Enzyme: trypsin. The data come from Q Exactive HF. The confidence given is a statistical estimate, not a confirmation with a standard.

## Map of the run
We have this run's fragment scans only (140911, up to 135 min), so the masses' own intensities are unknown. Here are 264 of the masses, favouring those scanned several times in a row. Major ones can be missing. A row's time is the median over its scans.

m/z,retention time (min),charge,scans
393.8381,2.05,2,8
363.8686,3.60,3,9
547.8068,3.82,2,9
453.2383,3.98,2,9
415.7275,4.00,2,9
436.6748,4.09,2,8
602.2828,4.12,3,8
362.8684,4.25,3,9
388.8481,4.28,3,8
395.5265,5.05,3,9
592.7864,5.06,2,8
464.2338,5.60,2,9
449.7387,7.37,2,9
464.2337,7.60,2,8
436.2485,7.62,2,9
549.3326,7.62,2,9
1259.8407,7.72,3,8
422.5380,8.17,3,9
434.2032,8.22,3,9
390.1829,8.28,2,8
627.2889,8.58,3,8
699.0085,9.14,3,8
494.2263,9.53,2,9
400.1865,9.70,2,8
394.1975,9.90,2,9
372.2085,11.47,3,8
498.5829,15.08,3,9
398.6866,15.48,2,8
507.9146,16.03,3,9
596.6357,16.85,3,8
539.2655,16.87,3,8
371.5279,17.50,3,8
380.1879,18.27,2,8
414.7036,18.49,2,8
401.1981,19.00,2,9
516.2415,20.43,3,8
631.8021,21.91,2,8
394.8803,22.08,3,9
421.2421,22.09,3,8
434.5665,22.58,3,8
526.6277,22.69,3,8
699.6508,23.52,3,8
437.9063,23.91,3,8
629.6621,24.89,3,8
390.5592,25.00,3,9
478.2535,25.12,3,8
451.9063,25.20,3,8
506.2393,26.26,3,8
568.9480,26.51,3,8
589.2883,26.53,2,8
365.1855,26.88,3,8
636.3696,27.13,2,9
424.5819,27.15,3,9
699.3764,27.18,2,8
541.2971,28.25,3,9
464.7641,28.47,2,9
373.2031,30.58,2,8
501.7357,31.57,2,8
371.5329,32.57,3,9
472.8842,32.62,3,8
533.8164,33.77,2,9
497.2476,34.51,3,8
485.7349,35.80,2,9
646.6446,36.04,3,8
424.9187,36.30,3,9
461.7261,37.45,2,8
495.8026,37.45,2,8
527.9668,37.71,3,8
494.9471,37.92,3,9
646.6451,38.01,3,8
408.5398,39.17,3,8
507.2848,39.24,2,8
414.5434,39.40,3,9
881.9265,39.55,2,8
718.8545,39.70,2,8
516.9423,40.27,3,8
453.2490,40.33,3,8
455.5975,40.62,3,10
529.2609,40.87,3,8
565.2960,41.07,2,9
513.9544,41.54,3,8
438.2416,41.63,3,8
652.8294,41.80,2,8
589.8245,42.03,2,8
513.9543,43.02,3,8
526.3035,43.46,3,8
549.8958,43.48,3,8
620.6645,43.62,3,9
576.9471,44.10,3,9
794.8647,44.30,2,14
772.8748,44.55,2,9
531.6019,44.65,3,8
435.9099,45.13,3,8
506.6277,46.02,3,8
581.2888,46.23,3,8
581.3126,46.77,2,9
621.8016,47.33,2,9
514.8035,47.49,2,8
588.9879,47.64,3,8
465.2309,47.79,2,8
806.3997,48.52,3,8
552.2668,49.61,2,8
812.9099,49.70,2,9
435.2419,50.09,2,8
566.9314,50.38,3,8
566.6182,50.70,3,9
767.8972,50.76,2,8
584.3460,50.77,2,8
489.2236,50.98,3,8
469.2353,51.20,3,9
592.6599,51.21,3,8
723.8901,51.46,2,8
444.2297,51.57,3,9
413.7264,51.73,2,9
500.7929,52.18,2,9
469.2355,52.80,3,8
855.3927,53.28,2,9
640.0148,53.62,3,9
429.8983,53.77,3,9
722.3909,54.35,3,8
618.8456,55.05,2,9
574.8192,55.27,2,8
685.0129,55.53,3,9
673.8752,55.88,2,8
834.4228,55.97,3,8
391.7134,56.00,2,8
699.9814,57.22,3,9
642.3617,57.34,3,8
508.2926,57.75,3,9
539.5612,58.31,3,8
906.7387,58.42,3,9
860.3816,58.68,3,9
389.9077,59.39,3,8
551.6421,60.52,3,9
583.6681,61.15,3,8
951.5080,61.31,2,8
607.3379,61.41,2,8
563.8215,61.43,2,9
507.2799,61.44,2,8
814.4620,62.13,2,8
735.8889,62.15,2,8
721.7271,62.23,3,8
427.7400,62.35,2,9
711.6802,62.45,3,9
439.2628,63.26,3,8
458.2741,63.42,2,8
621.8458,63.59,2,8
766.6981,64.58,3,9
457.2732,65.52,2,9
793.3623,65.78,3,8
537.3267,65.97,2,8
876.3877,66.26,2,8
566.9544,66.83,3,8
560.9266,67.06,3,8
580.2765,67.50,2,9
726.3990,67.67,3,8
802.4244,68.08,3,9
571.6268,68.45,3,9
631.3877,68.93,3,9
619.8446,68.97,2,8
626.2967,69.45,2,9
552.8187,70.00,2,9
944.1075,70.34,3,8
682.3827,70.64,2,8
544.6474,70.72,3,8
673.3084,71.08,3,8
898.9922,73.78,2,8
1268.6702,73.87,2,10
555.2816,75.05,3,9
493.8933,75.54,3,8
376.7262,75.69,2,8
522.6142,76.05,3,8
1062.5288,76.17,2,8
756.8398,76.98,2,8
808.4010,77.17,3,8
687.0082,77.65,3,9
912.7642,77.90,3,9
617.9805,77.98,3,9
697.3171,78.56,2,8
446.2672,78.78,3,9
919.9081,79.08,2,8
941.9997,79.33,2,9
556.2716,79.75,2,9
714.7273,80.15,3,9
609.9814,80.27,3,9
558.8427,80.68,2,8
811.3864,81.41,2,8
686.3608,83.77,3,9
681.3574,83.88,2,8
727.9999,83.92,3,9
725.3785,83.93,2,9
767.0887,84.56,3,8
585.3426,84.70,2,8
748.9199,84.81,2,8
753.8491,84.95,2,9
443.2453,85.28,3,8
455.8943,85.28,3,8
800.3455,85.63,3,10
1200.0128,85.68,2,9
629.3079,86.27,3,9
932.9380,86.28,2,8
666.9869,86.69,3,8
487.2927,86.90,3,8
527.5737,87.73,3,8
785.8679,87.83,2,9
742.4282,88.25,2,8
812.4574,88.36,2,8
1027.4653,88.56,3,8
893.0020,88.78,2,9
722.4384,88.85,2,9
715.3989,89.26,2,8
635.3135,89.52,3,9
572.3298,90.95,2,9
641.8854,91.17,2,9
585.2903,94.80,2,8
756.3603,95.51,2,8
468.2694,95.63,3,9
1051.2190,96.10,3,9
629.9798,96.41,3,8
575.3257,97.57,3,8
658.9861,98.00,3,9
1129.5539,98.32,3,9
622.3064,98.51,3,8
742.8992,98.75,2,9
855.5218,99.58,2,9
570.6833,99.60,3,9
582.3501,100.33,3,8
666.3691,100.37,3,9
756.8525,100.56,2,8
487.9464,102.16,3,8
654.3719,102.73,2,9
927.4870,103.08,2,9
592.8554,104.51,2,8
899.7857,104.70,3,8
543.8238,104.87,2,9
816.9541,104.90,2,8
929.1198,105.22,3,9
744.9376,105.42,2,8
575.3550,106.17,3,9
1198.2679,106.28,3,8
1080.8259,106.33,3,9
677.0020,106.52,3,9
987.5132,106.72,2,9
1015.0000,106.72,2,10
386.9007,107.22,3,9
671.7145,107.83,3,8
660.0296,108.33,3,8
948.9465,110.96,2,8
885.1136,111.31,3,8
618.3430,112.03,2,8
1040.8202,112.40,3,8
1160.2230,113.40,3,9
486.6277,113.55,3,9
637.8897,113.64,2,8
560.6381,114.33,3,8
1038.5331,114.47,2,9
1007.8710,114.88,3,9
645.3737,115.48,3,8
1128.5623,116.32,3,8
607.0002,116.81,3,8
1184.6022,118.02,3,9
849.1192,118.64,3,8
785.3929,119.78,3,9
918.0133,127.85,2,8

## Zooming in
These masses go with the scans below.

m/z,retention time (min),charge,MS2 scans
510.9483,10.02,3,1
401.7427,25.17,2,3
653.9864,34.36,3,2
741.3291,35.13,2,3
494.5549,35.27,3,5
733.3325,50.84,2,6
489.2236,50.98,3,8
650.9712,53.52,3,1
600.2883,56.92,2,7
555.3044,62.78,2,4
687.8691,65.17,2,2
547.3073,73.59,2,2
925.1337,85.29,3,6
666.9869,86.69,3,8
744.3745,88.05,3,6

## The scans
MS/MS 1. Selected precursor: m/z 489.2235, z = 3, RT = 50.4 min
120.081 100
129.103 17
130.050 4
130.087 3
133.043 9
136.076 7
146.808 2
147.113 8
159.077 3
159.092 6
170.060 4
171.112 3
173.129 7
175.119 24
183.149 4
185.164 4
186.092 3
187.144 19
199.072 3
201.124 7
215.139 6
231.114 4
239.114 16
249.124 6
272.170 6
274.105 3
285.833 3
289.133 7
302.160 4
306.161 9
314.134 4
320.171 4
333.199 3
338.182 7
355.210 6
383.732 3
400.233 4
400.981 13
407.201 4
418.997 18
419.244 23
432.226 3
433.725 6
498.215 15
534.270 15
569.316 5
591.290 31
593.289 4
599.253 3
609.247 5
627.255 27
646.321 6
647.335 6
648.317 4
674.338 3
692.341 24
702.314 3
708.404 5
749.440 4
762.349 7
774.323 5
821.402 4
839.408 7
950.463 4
Proposed peptide: HTVC(cam)EFTGDIMR (confidence 99%)
Ions assigned:
175.119	y1+
306.161	y2+
419.244	y3+
534.270	y4+
591.290	y5+
692.341	y6+
839.408	y7+
239.114	b2+
338.182	b3+
498.215	b4+
627.255	b5+
314.134	b5++
774.323	b6+
289.133	y2-NH3+
821.402	y7-H2O+
320.171	b3-H2O+
609.247	b5-H2O+
159.077	internal TG
173.129	internal TV-CO
201.124	internal TV
231.114	internal FT-H2O
249.124	internal FT
274.105	internal TGD
120.081	immonium F
133.043	immonium C(cam)

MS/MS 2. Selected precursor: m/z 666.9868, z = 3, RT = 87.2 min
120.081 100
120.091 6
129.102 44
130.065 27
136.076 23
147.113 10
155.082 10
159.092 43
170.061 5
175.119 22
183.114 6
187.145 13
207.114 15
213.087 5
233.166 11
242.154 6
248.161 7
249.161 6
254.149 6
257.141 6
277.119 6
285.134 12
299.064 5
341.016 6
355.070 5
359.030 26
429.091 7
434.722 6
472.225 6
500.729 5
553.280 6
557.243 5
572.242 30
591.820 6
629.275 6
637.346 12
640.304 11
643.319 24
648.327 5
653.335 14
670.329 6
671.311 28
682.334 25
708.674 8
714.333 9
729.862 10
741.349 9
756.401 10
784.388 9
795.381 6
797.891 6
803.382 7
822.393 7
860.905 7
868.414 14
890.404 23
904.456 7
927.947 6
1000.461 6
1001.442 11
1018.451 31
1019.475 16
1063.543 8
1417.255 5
Proposed peptide: HFPSVNWLQSYSNYTR (confidence 99%)
Ions assigned:
175.119	y1+
553.280	y4+
640.304	y5+
803.382	y6+
890.404	y7+
1018.451	y8+
285.134	b2+
682.334	b6+
868.414	b7+
1000.461	y8-H2O+
1001.442	y8-NH3+
500.729	y8-H2O++
671.311	b11-H2O++
257.141	a2+
120.081	immonium F
136.076	immonium Y
159.092	immonium W

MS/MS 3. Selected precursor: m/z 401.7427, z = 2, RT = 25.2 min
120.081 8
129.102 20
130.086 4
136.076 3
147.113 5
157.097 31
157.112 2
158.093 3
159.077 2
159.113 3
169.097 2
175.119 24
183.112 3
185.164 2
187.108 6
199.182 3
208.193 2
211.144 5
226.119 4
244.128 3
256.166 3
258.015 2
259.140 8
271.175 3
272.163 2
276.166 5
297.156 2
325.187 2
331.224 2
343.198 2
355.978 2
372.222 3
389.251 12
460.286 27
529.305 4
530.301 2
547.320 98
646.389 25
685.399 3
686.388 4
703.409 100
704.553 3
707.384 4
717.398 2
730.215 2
Proposed peptide: VGVSALTR (confidence 98%)
Ions assigned:
175.119	y1+
276.166	y2+
389.251	y3+
460.286	y4+
547.320	y5+
646.389	y6+
703.409	y7+
157.097	b2+
256.166	b3+
343.198	b4+
158.093	y1-NH3+
259.140	y2-NH3+
372.222	y3-NH3+
529.305	y5-H2O+
685.399	y7-H2O+
686.388	y7-NH3+
325.187	b4-H2O+
129.102	a2+
159.077	internal SA
159.113	internal VS-CO
169.097	internal VS-H2O
187.108	internal VS
226.119	internal GVS-H2O
244.128	internal GVS
272.163	internal SAL

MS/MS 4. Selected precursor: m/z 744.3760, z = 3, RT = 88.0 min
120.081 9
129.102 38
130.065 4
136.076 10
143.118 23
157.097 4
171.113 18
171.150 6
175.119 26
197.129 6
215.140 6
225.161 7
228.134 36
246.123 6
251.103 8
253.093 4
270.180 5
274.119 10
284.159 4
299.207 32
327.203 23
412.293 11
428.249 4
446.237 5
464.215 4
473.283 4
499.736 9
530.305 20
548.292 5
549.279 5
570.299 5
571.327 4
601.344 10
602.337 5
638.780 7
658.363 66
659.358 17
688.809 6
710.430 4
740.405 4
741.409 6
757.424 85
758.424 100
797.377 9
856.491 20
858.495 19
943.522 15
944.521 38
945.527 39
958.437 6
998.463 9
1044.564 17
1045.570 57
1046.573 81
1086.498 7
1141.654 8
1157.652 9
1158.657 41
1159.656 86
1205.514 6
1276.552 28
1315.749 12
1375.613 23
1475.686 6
Proposed peptide: DYPVVDHVYDAVVVGAGGAGLR picked at isotope +2 (confidence 90%)
Ions assigned:
175.119	y1+
473.283	y5+
530.305	y6+
601.344	y7+
658.363	y8+
757.424	y9+
856.491	y10+
1141.654	y13+
571.327	y13++
740.405	y9-NH3+
251.103	a2+
228.134	internal VGA
270.180	internal AVV
327.203	internal VVGA
136.076	immonium Y
741.409	y9-NH3+ isotope
758.424	y9+ isotope

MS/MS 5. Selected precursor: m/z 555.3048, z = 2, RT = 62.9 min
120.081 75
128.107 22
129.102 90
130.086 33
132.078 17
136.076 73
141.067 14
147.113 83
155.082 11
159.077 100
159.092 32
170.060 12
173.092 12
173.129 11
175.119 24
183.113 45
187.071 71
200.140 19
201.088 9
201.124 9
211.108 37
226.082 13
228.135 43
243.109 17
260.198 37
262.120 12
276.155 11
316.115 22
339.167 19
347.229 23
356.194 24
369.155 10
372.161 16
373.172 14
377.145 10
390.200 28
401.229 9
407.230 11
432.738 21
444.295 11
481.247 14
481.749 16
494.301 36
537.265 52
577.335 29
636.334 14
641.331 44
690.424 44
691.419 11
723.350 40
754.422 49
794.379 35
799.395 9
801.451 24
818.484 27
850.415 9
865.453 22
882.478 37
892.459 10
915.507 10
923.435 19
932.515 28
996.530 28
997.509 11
Proposed peptide: LNQLM(ox)FSIK (confidence 99%)
Ions assigned:
147.113	y1+
260.198	y2+
347.229	y3+
494.301	y4+
641.331	y5+
754.422	y6+
882.478	y7+
996.530	y8+
228.135	b2+
356.194	b3+
850.415	b7+
129.102	y1-H2O+
130.086	y1-NH3+
577.335	y5-CH4SO+
690.424	y6-CH4SO+
818.484	y7-CH4SO+
865.453	y7-NH3+
432.738	y7-H2O++
211.108	b2-NH3+
339.167	b3-NH3+
200.140	a2+
120.081	immonium F

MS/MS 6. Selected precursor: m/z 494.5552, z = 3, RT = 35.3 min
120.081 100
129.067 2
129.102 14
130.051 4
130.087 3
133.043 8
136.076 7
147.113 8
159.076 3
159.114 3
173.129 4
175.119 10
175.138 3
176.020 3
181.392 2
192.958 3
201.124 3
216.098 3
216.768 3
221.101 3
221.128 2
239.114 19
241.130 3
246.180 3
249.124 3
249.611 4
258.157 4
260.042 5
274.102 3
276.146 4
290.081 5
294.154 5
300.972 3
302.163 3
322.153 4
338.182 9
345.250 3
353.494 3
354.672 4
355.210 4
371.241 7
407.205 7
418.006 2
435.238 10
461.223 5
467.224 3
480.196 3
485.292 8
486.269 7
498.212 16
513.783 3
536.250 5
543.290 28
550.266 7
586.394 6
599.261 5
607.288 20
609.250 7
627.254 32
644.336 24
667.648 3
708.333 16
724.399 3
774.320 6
Compared with scan 1, this peptide measures about 16.00 Da heavier. Shared peaks include that scan's b2+, b3+, b4+, b5+, b6+ and y1+. Shifted by that mass: that scan's y2+ to 322.153, y3+ to 435.238, y4+ to 550.266, y5+ to 607.288, y6+ to 708.333.
Proposed peptide: HTVC(cam)EFTGDIM(ox)R (confidence 99%)
Ions assigned:
175.119	y1+
322.153	y2+
435.238	y3+
550.266	y4+
607.288	y5+
708.333	y6+
354.672	y6++
239.114	b2+
338.182	b3+
498.212	b4+
249.611	b4++
627.254	b5+
774.320	b6+
258.157	y2-CH4SO+
371.241	y3-CH4SO+
486.269	y4-CH4SO+
543.290	y5-CH4SO+
644.336	y6-CH4SO+
221.101	b2-H2O+
480.196	b4-H2O+
609.250	b5-H2O+
599.261	a5+
159.076	internal TG
173.129	internal TV-CO
201.124	internal TV
221.128	internal FT-CO
249.124	internal FT
274.102	internal TGD
290.081	internal C(cam)E
120.081	immonium F
133.043	immonium C(cam)

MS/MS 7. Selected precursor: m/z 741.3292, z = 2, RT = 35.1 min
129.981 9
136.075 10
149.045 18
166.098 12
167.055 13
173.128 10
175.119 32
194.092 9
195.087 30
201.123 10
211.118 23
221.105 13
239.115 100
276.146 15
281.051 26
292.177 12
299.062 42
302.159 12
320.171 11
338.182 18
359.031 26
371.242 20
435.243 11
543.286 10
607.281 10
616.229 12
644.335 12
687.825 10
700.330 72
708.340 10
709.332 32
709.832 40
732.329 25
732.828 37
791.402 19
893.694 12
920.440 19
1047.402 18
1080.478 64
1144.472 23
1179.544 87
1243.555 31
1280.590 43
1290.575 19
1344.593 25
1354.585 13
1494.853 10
Same neutral mass as scan 6, in a different charge state and at about the same time. Recurring here: scan 6's b2+, b3+, y1+, y3+, y5+ and y6+.
Proposed peptide: HTVC(cam)EFTGDIM(ox)R (confidence 99%)
Ions assigned:
175.119	y1+
435.243	y3+
607.281	y5+
708.340	y6+
1144.472	y9+
1243.555	y10+
1344.593	y11+
239.115	b2+
338.182	b3+
1047.402	b9+
371.242	y3-CH4SO+
543.286	y5-CH4SO+
644.335	y6-CH4SO+
791.402	y7-CH4SO+
1080.478	y9-CH4SO+
1179.544	y10-CH4SO+
1280.590	y11-CH4SO+
221.105	b2-H2O+
320.171	b3-H2O+
211.118	a2+
709.332	p-CH4SO++
732.329	p-H2O++
732.828	p-NH3++
709.832	p-CH4SO++ isotope

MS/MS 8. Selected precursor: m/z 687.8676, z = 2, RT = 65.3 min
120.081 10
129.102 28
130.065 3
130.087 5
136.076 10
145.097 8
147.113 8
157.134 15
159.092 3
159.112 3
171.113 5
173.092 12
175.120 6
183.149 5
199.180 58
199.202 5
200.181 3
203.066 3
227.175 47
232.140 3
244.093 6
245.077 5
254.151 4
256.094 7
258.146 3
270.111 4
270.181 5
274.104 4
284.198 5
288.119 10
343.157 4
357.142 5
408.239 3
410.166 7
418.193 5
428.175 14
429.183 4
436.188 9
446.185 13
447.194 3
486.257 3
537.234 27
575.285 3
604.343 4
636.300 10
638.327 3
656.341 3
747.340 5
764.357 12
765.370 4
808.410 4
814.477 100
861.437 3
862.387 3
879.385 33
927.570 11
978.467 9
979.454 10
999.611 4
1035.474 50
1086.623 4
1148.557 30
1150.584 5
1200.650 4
Proposed peptide: LLLGVDQVTC(cam)EK (confidence 99%)
Ions assigned:
147.113	y1+
436.188	y3+
537.234	y4+
636.300	y5+
764.357	y6+
879.385	y7+
1035.474	y9+
1148.557	y10+
227.175	b2+
129.102	y1-H2O+
130.087	y1-NH3+
258.146	y2-H2O+
747.340	y6-NH3+
199.180	a2+
171.113	internal LG
244.093	internal DQ
270.181	internal LGV
284.198	internal LLG

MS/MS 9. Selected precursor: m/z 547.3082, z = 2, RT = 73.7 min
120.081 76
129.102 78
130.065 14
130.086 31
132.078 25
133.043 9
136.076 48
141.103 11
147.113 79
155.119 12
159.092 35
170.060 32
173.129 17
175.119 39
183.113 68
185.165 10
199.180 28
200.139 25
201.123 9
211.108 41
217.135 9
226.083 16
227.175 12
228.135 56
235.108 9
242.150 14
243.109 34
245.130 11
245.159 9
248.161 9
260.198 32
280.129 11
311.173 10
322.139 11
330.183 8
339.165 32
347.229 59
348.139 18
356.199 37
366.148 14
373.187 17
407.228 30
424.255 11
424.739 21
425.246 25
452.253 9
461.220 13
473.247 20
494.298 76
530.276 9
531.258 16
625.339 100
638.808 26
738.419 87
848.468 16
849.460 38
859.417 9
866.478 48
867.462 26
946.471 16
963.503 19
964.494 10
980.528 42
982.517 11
Compared with scan 5, this peptide measures about 15.99 Da lighter. Recurring here: scan 5's b2+, b3+, y1+, y2+, y3+ and y4+. Moved by the same mass: that scan's y5+ to 625.339, y6+ to 738.419, y7+ to 866.478, y8+ to 980.528.
Proposed peptide: LNQLMFSIK (confidence 99%)
Ions assigned:
147.113	y1+
260.198	y2+
347.229	y3+
494.298	y4+
625.339	y5+
738.419	y6+
866.478	y7+
980.528	y8+
228.135	b2+
356.199	b3+
129.102	y1-H2O+
130.086	y1-NH3+
848.468	y7-H2O+
849.460	y7-NH3+
424.739	y7-H2O++
963.503	y8-NH3+
211.108	b2-NH3+
339.165	b3-NH3+
452.253	b4-NH3+
200.139	a2+
173.129	internal SI-CO
183.113	internal SI-H2O
201.123	internal SI
217.135	internal LM-CO
235.108	internal FS
242.150	internal QL
243.109	internal NQ
245.130	internal LM
348.139	internal MFS-H2O
366.148	internal MFS
120.081	immonium F

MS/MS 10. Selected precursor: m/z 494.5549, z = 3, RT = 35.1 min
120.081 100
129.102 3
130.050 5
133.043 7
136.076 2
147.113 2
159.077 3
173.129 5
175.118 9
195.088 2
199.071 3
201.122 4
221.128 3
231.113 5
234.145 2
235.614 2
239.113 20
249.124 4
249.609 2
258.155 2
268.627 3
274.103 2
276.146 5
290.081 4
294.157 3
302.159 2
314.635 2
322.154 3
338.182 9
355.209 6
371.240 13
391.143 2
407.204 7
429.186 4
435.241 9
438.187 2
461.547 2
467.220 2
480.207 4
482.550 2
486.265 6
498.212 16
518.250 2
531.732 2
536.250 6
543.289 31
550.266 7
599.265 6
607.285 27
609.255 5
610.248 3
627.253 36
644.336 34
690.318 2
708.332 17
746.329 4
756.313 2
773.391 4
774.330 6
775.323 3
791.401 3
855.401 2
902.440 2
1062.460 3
Same precursor as scan 6 and at about the same time. Recurring here: that scan's b4++, b5+, y1+, y2+, y3+, y4+, y5+ and y6+.
Proposed peptide: HTVC(cam)EFTGDIM(ox)R (confidence 99%)
Ions assigned:
175.118	y1+
322.154	y2+
435.241	y3+
550.266	y4+
607.285	y5+
708.332	y6+
855.401	y7+
239.113	b2+
338.182	b3+
498.212	b4+
249.609	b4++
627.253	b5+
438.187	b7++
258.155	y2-CH4SO+
371.240	y3-CH4SO+
486.265	y4-CH4SO+
543.289	y5-CH4SO+
644.336	y6-CH4SO+
690.318	y6-H2O+
791.401	y7-CH4SO+
756.313	b6-H2O+
429.186	b7-H2O++
159.077	internal TG
173.129	internal TV-CO
201.122	internal TV
221.128	internal FT-CO
231.113	internal FT-H2O
249.124	internal FT
274.103	internal TGD
290.081	internal C(cam)E
120.081	immonium F
133.043	immonium C(cam)

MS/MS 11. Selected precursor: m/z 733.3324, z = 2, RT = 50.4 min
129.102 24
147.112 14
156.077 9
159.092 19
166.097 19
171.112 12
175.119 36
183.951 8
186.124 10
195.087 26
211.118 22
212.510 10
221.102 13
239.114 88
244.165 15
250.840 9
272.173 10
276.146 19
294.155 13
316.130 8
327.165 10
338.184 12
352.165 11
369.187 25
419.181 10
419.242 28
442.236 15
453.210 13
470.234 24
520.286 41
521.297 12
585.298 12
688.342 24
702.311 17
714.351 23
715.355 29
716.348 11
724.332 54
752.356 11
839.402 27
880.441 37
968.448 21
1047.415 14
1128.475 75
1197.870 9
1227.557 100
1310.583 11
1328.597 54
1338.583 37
The same neutral mass as scan 1, at another charge and at about the same time. Shared peaks include that scan's b2+, b3+, y1+, y3+ and y7+.
Proposed peptide: HTVC(cam)EFTGDIMR (confidence 99%)
Ions assigned:
175.119	y1+
419.242	y3+
839.402	y7+
968.448	y8+
1128.475	y9+
1227.557	y10+
1328.597	y11+
239.114	b2+
338.184	b3+
1047.415	b9+
1310.583	y11-H2O+
221.102	b2-H2O+
211.118	a2+
724.332	p-H2O++

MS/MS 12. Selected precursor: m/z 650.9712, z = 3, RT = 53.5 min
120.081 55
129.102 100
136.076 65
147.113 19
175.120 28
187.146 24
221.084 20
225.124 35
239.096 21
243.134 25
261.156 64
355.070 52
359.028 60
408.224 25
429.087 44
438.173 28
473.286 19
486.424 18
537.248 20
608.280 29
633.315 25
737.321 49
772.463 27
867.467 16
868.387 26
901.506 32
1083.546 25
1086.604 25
Proposed peptide: HNDAVAEMSEQIDHLNK (confidence 99%)
Ions assigned:
147.113	y1+
261.156	y2+
867.467	y7+
1083.546	y9+
438.173	b4+
537.248	b5+
608.280	b6+
737.321	b7+
129.102	y1-H2O+

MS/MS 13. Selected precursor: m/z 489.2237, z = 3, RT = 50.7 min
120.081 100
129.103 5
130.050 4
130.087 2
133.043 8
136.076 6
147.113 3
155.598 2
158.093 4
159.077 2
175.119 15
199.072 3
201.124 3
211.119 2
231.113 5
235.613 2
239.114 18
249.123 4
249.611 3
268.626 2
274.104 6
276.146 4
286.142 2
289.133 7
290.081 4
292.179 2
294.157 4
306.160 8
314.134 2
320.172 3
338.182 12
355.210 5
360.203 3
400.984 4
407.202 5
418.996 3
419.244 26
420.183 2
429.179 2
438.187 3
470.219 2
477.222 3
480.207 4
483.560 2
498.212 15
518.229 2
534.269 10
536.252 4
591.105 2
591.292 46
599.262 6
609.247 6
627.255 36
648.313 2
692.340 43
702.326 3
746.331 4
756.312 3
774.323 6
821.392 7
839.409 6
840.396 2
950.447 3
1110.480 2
The same precursor as scan 1 and at about the same time. Recurring here: that scan's b6+, y1+, y2+, y3+, y4+, y5+, y6+ and y7+.
Proposed peptide: HTVC(cam)EFTGDIMR (confidence 99%)
Ions assigned:
175.119	y1+
306.160	y2+
419.244	y3+
534.269	y4+
591.292	y5+
692.340	y6+
839.409	y7+
239.114	b2+
338.182	b3+
498.212	b4+
249.611	b4++
627.255	b5+
314.134	b5++
774.323	b6+
438.187	b7++
158.093	y1-NH3+
289.133	y2-NH3+
821.392	y7-H2O+
950.447	y8-H2O+
1110.480	y9-H2O+
320.172	b3-H2O+
480.207	b4-H2O+
609.247	b5-H2O+
756.312	b6-H2O+
429.179	b7-H2O++
211.119	a2+
470.219	a4+
599.262	a5+
746.331	a6+
159.077	internal TG
201.124	internal TV
231.113	internal FT-H2O
249.123	internal FT
274.104	internal TGD
286.142	internal GDI
290.081	internal C(cam)E
120.081	immonium F
133.043	immonium C(cam)

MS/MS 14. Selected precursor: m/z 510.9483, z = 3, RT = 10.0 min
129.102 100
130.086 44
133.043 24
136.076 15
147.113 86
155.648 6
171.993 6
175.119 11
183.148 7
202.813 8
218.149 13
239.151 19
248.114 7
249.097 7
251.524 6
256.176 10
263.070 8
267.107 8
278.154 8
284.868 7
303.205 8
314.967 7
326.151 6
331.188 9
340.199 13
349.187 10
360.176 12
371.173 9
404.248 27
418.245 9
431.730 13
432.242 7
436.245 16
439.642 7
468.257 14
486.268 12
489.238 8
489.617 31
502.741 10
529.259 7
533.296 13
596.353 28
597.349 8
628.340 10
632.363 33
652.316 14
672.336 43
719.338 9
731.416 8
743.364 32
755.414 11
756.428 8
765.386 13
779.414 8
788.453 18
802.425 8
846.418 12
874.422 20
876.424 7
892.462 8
Proposed peptide: VRPDKM(ox)GVVTEGVK (confidence 99%)
Ions assigned:
147.113	y1+
303.205	y3+
432.242	y4+
533.296	y5+
632.363	y6+
788.453	y8+
256.176	b2+
468.257	b4+
596.353	b5+
129.102	y1-H2O+
130.086	y1-NH3+
239.151	b2-NH3+
489.617	p-CH4SO+++

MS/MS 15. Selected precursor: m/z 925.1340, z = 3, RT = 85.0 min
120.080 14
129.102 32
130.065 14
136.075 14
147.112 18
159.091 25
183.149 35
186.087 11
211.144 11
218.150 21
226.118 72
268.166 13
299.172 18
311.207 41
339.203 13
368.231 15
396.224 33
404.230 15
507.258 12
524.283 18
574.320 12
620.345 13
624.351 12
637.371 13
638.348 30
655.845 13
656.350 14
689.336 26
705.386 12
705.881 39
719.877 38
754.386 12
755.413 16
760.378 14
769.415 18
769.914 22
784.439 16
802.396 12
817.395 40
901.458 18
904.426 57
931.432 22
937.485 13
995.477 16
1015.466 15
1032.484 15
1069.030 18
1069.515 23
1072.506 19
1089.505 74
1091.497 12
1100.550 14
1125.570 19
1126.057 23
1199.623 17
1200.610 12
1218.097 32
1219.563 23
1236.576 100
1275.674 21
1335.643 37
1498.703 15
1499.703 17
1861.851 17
Proposed peptide: GQIIEFASPTELLDNP(ox)KSAFYSMAK (confidence 20%); alternatively GQIIEFASP(ox)TELLDNPKSAFYSMAK (confidence 15%)
The peaks do not settle the modification site.
Ions assigned (top candidate):
147.112	y1+
218.150	y2+
817.395	y7+
904.426	y8+
186.087	b2+
299.172	b3+
129.102	y1-H2O+
120.080	immonium F
136.075	immonium Y

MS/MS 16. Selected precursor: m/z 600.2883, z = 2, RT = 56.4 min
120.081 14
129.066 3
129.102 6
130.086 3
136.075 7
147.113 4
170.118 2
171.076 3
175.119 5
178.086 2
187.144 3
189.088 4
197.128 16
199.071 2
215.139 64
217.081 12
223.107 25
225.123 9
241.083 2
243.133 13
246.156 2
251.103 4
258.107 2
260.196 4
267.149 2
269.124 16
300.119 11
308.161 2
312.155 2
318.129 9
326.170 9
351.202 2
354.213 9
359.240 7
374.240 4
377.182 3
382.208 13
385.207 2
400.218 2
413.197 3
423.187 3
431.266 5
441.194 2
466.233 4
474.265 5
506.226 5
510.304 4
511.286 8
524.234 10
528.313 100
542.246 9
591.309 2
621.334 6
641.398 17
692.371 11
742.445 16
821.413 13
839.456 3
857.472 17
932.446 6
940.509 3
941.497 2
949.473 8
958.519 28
Proposed peptide: SYQEAFDIAR (confidence 99%)
Ions assigned:
175.119	y1+
246.156	y2+
359.240	y3+
474.265	y4+
621.334	y5+
692.371	y6+
821.413	y7+
949.473	y8+
251.103	b2+
932.446	y8-NH3+
466.233	y8-H2O++
223.107	a2+
120.081	immonium F
136.075	immonium Y

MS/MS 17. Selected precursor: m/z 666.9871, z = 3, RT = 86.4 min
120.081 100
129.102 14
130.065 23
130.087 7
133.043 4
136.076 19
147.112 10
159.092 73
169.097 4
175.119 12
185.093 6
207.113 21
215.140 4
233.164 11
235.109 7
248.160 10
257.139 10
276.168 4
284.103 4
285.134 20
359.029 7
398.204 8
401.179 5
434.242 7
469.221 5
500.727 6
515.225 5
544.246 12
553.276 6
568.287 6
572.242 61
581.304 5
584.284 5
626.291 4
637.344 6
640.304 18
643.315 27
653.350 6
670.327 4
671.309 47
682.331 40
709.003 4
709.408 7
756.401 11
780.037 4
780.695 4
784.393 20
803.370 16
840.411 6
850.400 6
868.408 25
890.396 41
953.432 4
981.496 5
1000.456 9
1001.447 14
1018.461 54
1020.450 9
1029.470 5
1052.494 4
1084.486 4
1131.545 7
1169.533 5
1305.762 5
The same precursor as scan 2. Recurring here: that scan's b6+, b7+, y1+, y4+, y5+, y6+, y7+ and y8+.
Proposed peptide: HFPSVNWLQSYSNYTR (confidence 99%)
Ions assigned:
175.119	y1+
276.168	y2+
553.276	y4+
640.304	y5+
803.370	y6+
890.396	y7+
1018.461	y8+
1131.545	y9+
285.134	b2+
469.221	b4+
235.109	b4++
568.287	b5+
682.331	b6+
868.408	b7+
981.496	b8+
1000.456	y8-H2O+
1001.447	y8-NH3+
500.727	y8-H2O++
850.400	b7-H2O+
257.139	a2+
840.411	a7+
185.093	internal PS
398.204	internal PSVN
584.284	internal PSVNW
120.081	immonium F
136.076	immonium Y
159.092	immonium W

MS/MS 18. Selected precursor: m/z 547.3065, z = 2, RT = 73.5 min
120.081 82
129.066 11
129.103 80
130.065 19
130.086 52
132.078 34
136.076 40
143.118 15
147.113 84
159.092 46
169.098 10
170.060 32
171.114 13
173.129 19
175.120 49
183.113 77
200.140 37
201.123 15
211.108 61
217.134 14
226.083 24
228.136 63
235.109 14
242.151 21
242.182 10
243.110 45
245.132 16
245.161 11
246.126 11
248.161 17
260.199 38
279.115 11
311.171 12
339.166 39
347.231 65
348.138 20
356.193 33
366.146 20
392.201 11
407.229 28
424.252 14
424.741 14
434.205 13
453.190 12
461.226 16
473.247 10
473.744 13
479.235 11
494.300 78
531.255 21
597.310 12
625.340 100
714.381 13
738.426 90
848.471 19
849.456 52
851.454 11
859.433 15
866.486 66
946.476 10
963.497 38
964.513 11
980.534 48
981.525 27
The same precursor as scan 9 and at about the same time. Recurring here: that scan's y1+, y2+, y3+, y4+, y5+, y6+, y7+ and y8+.
Proposed peptide: LNQLMFSIK (confidence 99%)
Ions assigned:
147.113	y1+
260.199	y2+
347.231	y3+
494.300	y4+
625.340	y5+
738.426	y6+
866.486	y7+
980.534	y8+
228.136	b2+
356.193	b3+
129.103	y1-H2O+
130.086	y1-NH3+
848.471	y7-H2O+
849.456	y7-NH3+
424.741	y7-H2O++
963.497	y8-NH3+
211.108	b2-NH3+
339.166	b3-NH3+
200.140	a2+
173.129	internal SI-CO
183.113	internal SI-H2O
201.123	internal SI
235.109	internal FS
242.151	internal QL
243.110	internal NQ
245.132	internal LM
279.115	internal MF
392.201	internal LMF
479.235	internal LMFS
120.081	immonium F

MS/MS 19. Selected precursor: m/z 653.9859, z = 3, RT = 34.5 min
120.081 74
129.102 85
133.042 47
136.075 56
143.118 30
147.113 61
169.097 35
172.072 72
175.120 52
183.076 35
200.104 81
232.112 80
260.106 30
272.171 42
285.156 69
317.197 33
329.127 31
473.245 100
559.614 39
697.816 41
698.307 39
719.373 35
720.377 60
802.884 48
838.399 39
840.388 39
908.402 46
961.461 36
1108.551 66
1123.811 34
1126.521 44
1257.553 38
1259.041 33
Proposed peptide: NGLAPLHMASQGDHVDAAR (confidence 99%)
Ions assigned:
175.120	y1+
317.197	y3+
840.388	y8+
1126.521	y11+
1257.553	y12+
697.816	y13++
802.884	y15++
838.399	y16++
172.072	b2+
285.156	b3+

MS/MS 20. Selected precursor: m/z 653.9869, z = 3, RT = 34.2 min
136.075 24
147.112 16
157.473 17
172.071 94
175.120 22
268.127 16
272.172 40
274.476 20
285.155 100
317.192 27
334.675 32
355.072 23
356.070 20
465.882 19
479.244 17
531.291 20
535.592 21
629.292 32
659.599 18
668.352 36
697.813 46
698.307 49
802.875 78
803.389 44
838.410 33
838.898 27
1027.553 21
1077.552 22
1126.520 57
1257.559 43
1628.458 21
Same precursor as scan 19 and at about the same time. Shared peaks include scan 19's b3+, y1+, y3+, y11+, y12+, y13++, y15++ and y16++.
Proposed peptide: NGLAPLHMASQGDHVDAAR (confidence 99%)
Ions assigned:
175.120	y1+
317.192	y3+
531.291	y5+
668.352	y6+
334.675	y6++
1126.520	y11+
1257.559	y12+
629.292	y12++
697.813	y13++
802.875	y15++
838.410	y16++
172.071	b2+
285.155	b3+
268.127	b3-NH3+
479.244	internal PLHM

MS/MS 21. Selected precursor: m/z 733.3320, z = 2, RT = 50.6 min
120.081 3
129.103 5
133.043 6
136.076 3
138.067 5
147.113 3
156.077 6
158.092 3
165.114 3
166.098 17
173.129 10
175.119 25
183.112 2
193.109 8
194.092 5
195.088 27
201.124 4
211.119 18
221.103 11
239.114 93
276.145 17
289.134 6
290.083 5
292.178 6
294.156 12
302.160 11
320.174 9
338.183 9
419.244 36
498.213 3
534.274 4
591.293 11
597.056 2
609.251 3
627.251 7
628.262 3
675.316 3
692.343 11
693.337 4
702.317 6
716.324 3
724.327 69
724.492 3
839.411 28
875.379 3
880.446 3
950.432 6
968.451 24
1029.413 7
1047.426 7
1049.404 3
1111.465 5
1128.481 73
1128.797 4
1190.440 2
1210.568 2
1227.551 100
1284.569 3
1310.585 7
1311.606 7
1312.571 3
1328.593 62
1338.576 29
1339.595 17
The same neutral mass as scan 13, in a different charge state and at about the same time. Shared peaks include scan 13's b4+, b5+, y1+, y3+, y4+, y5+, y6+ and y7+.
Proposed peptide: HTVC(cam)EFTGDIMR (confidence 99%)
Ions assigned:
175.119	y1+
419.244	y3+
534.274	y4+
591.293	y5+
692.343	y6+
839.411	y7+
968.451	y8+
1128.481	y9+
1227.551	y10+
1328.593	y11+
239.114	b2+
338.183	b3+
498.213	b4+
627.251	b5+
875.379	b7+
1047.426	b9+
158.092	y1-NH3+
289.134	y2-NH3+
675.316	y6-NH3+
950.432	y8-H2O+
1111.465	y9-NH3+
1310.585	y11-H2O+
221.103	b2-H2O+
320.174	b3-H2O+
609.251	b5-H2O+
1029.413	b9-H2O+
211.119	a2+
724.327	p-H2O++
173.129	internal TV-CO
183.112	internal TV-H2O
201.124	internal TV
290.083	internal C(cam)E
120.081	immonium F
133.043	immonium C(cam)

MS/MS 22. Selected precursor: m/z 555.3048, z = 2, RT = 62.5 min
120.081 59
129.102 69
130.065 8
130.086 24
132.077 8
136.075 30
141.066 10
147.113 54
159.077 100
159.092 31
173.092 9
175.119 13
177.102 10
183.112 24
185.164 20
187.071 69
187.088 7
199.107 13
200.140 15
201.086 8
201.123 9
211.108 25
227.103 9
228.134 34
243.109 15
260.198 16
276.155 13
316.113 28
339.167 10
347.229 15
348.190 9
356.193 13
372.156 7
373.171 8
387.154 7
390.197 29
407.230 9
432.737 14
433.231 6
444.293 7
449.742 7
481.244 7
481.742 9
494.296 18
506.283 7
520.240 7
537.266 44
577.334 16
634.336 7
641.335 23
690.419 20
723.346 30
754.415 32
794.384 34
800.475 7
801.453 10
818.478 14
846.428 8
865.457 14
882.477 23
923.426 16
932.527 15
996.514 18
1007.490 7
The same precursor as scan 5 and at about the same time. Recurring here: scan 5's y1+, y2+, y3+, y4+, y5+, y6+, y7+ and y8+.
Proposed peptide: LNQLM(ox)FSIK (confidence 99%)
Ions assigned:
147.113	y1+
260.198	y2+
347.229	y3+
494.296	y4+
641.335	y5+
754.415	y6+
882.477	y7+
996.514	y8+
228.134	b2+
356.193	b3+
129.102	y1-H2O+
130.086	y1-NH3+
577.334	y5-CH4SO+
690.419	y6-CH4SO+
818.478	y7-CH4SO+
865.457	y7-NH3+
432.737	y7-H2O++
433.231	y7-NH3++
211.108	b2-NH3+
339.167	b3-NH3+
200.140	a2+
348.190	internal FSI
120.081	immonium F

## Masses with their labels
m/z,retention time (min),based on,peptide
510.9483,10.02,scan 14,VRPDKM(ox)GVVTEGVK
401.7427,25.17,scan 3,VGVSALTR
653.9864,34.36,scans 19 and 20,NGLAPLHMASQGDHVDAAR
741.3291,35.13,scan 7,HTVC(cam)EFTGDIM(ox)R
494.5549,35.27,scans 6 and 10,HTVC(cam)EFTGDIM(ox)R
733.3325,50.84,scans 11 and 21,HTVC(cam)EFTGDIMR
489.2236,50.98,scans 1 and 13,HTVC(cam)EFTGDIMR
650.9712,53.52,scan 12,HNDAVAEMSEQIDHLNK
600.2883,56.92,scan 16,SYQEAFDIAR
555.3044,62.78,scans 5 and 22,LNQLM(ox)FSIK
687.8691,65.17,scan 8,LLLGVDQVTC(cam)EK
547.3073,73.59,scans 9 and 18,LNQLMFSIK
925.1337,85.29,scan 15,GQIIEFASPTELLDNP(ox)KSAFYSMAK (only a guess)
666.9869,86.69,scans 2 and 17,HFPSVNWLQSYSNYTR
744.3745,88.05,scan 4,DYPVVDHVYDAVVVGAGGAGLR picked at isotope +2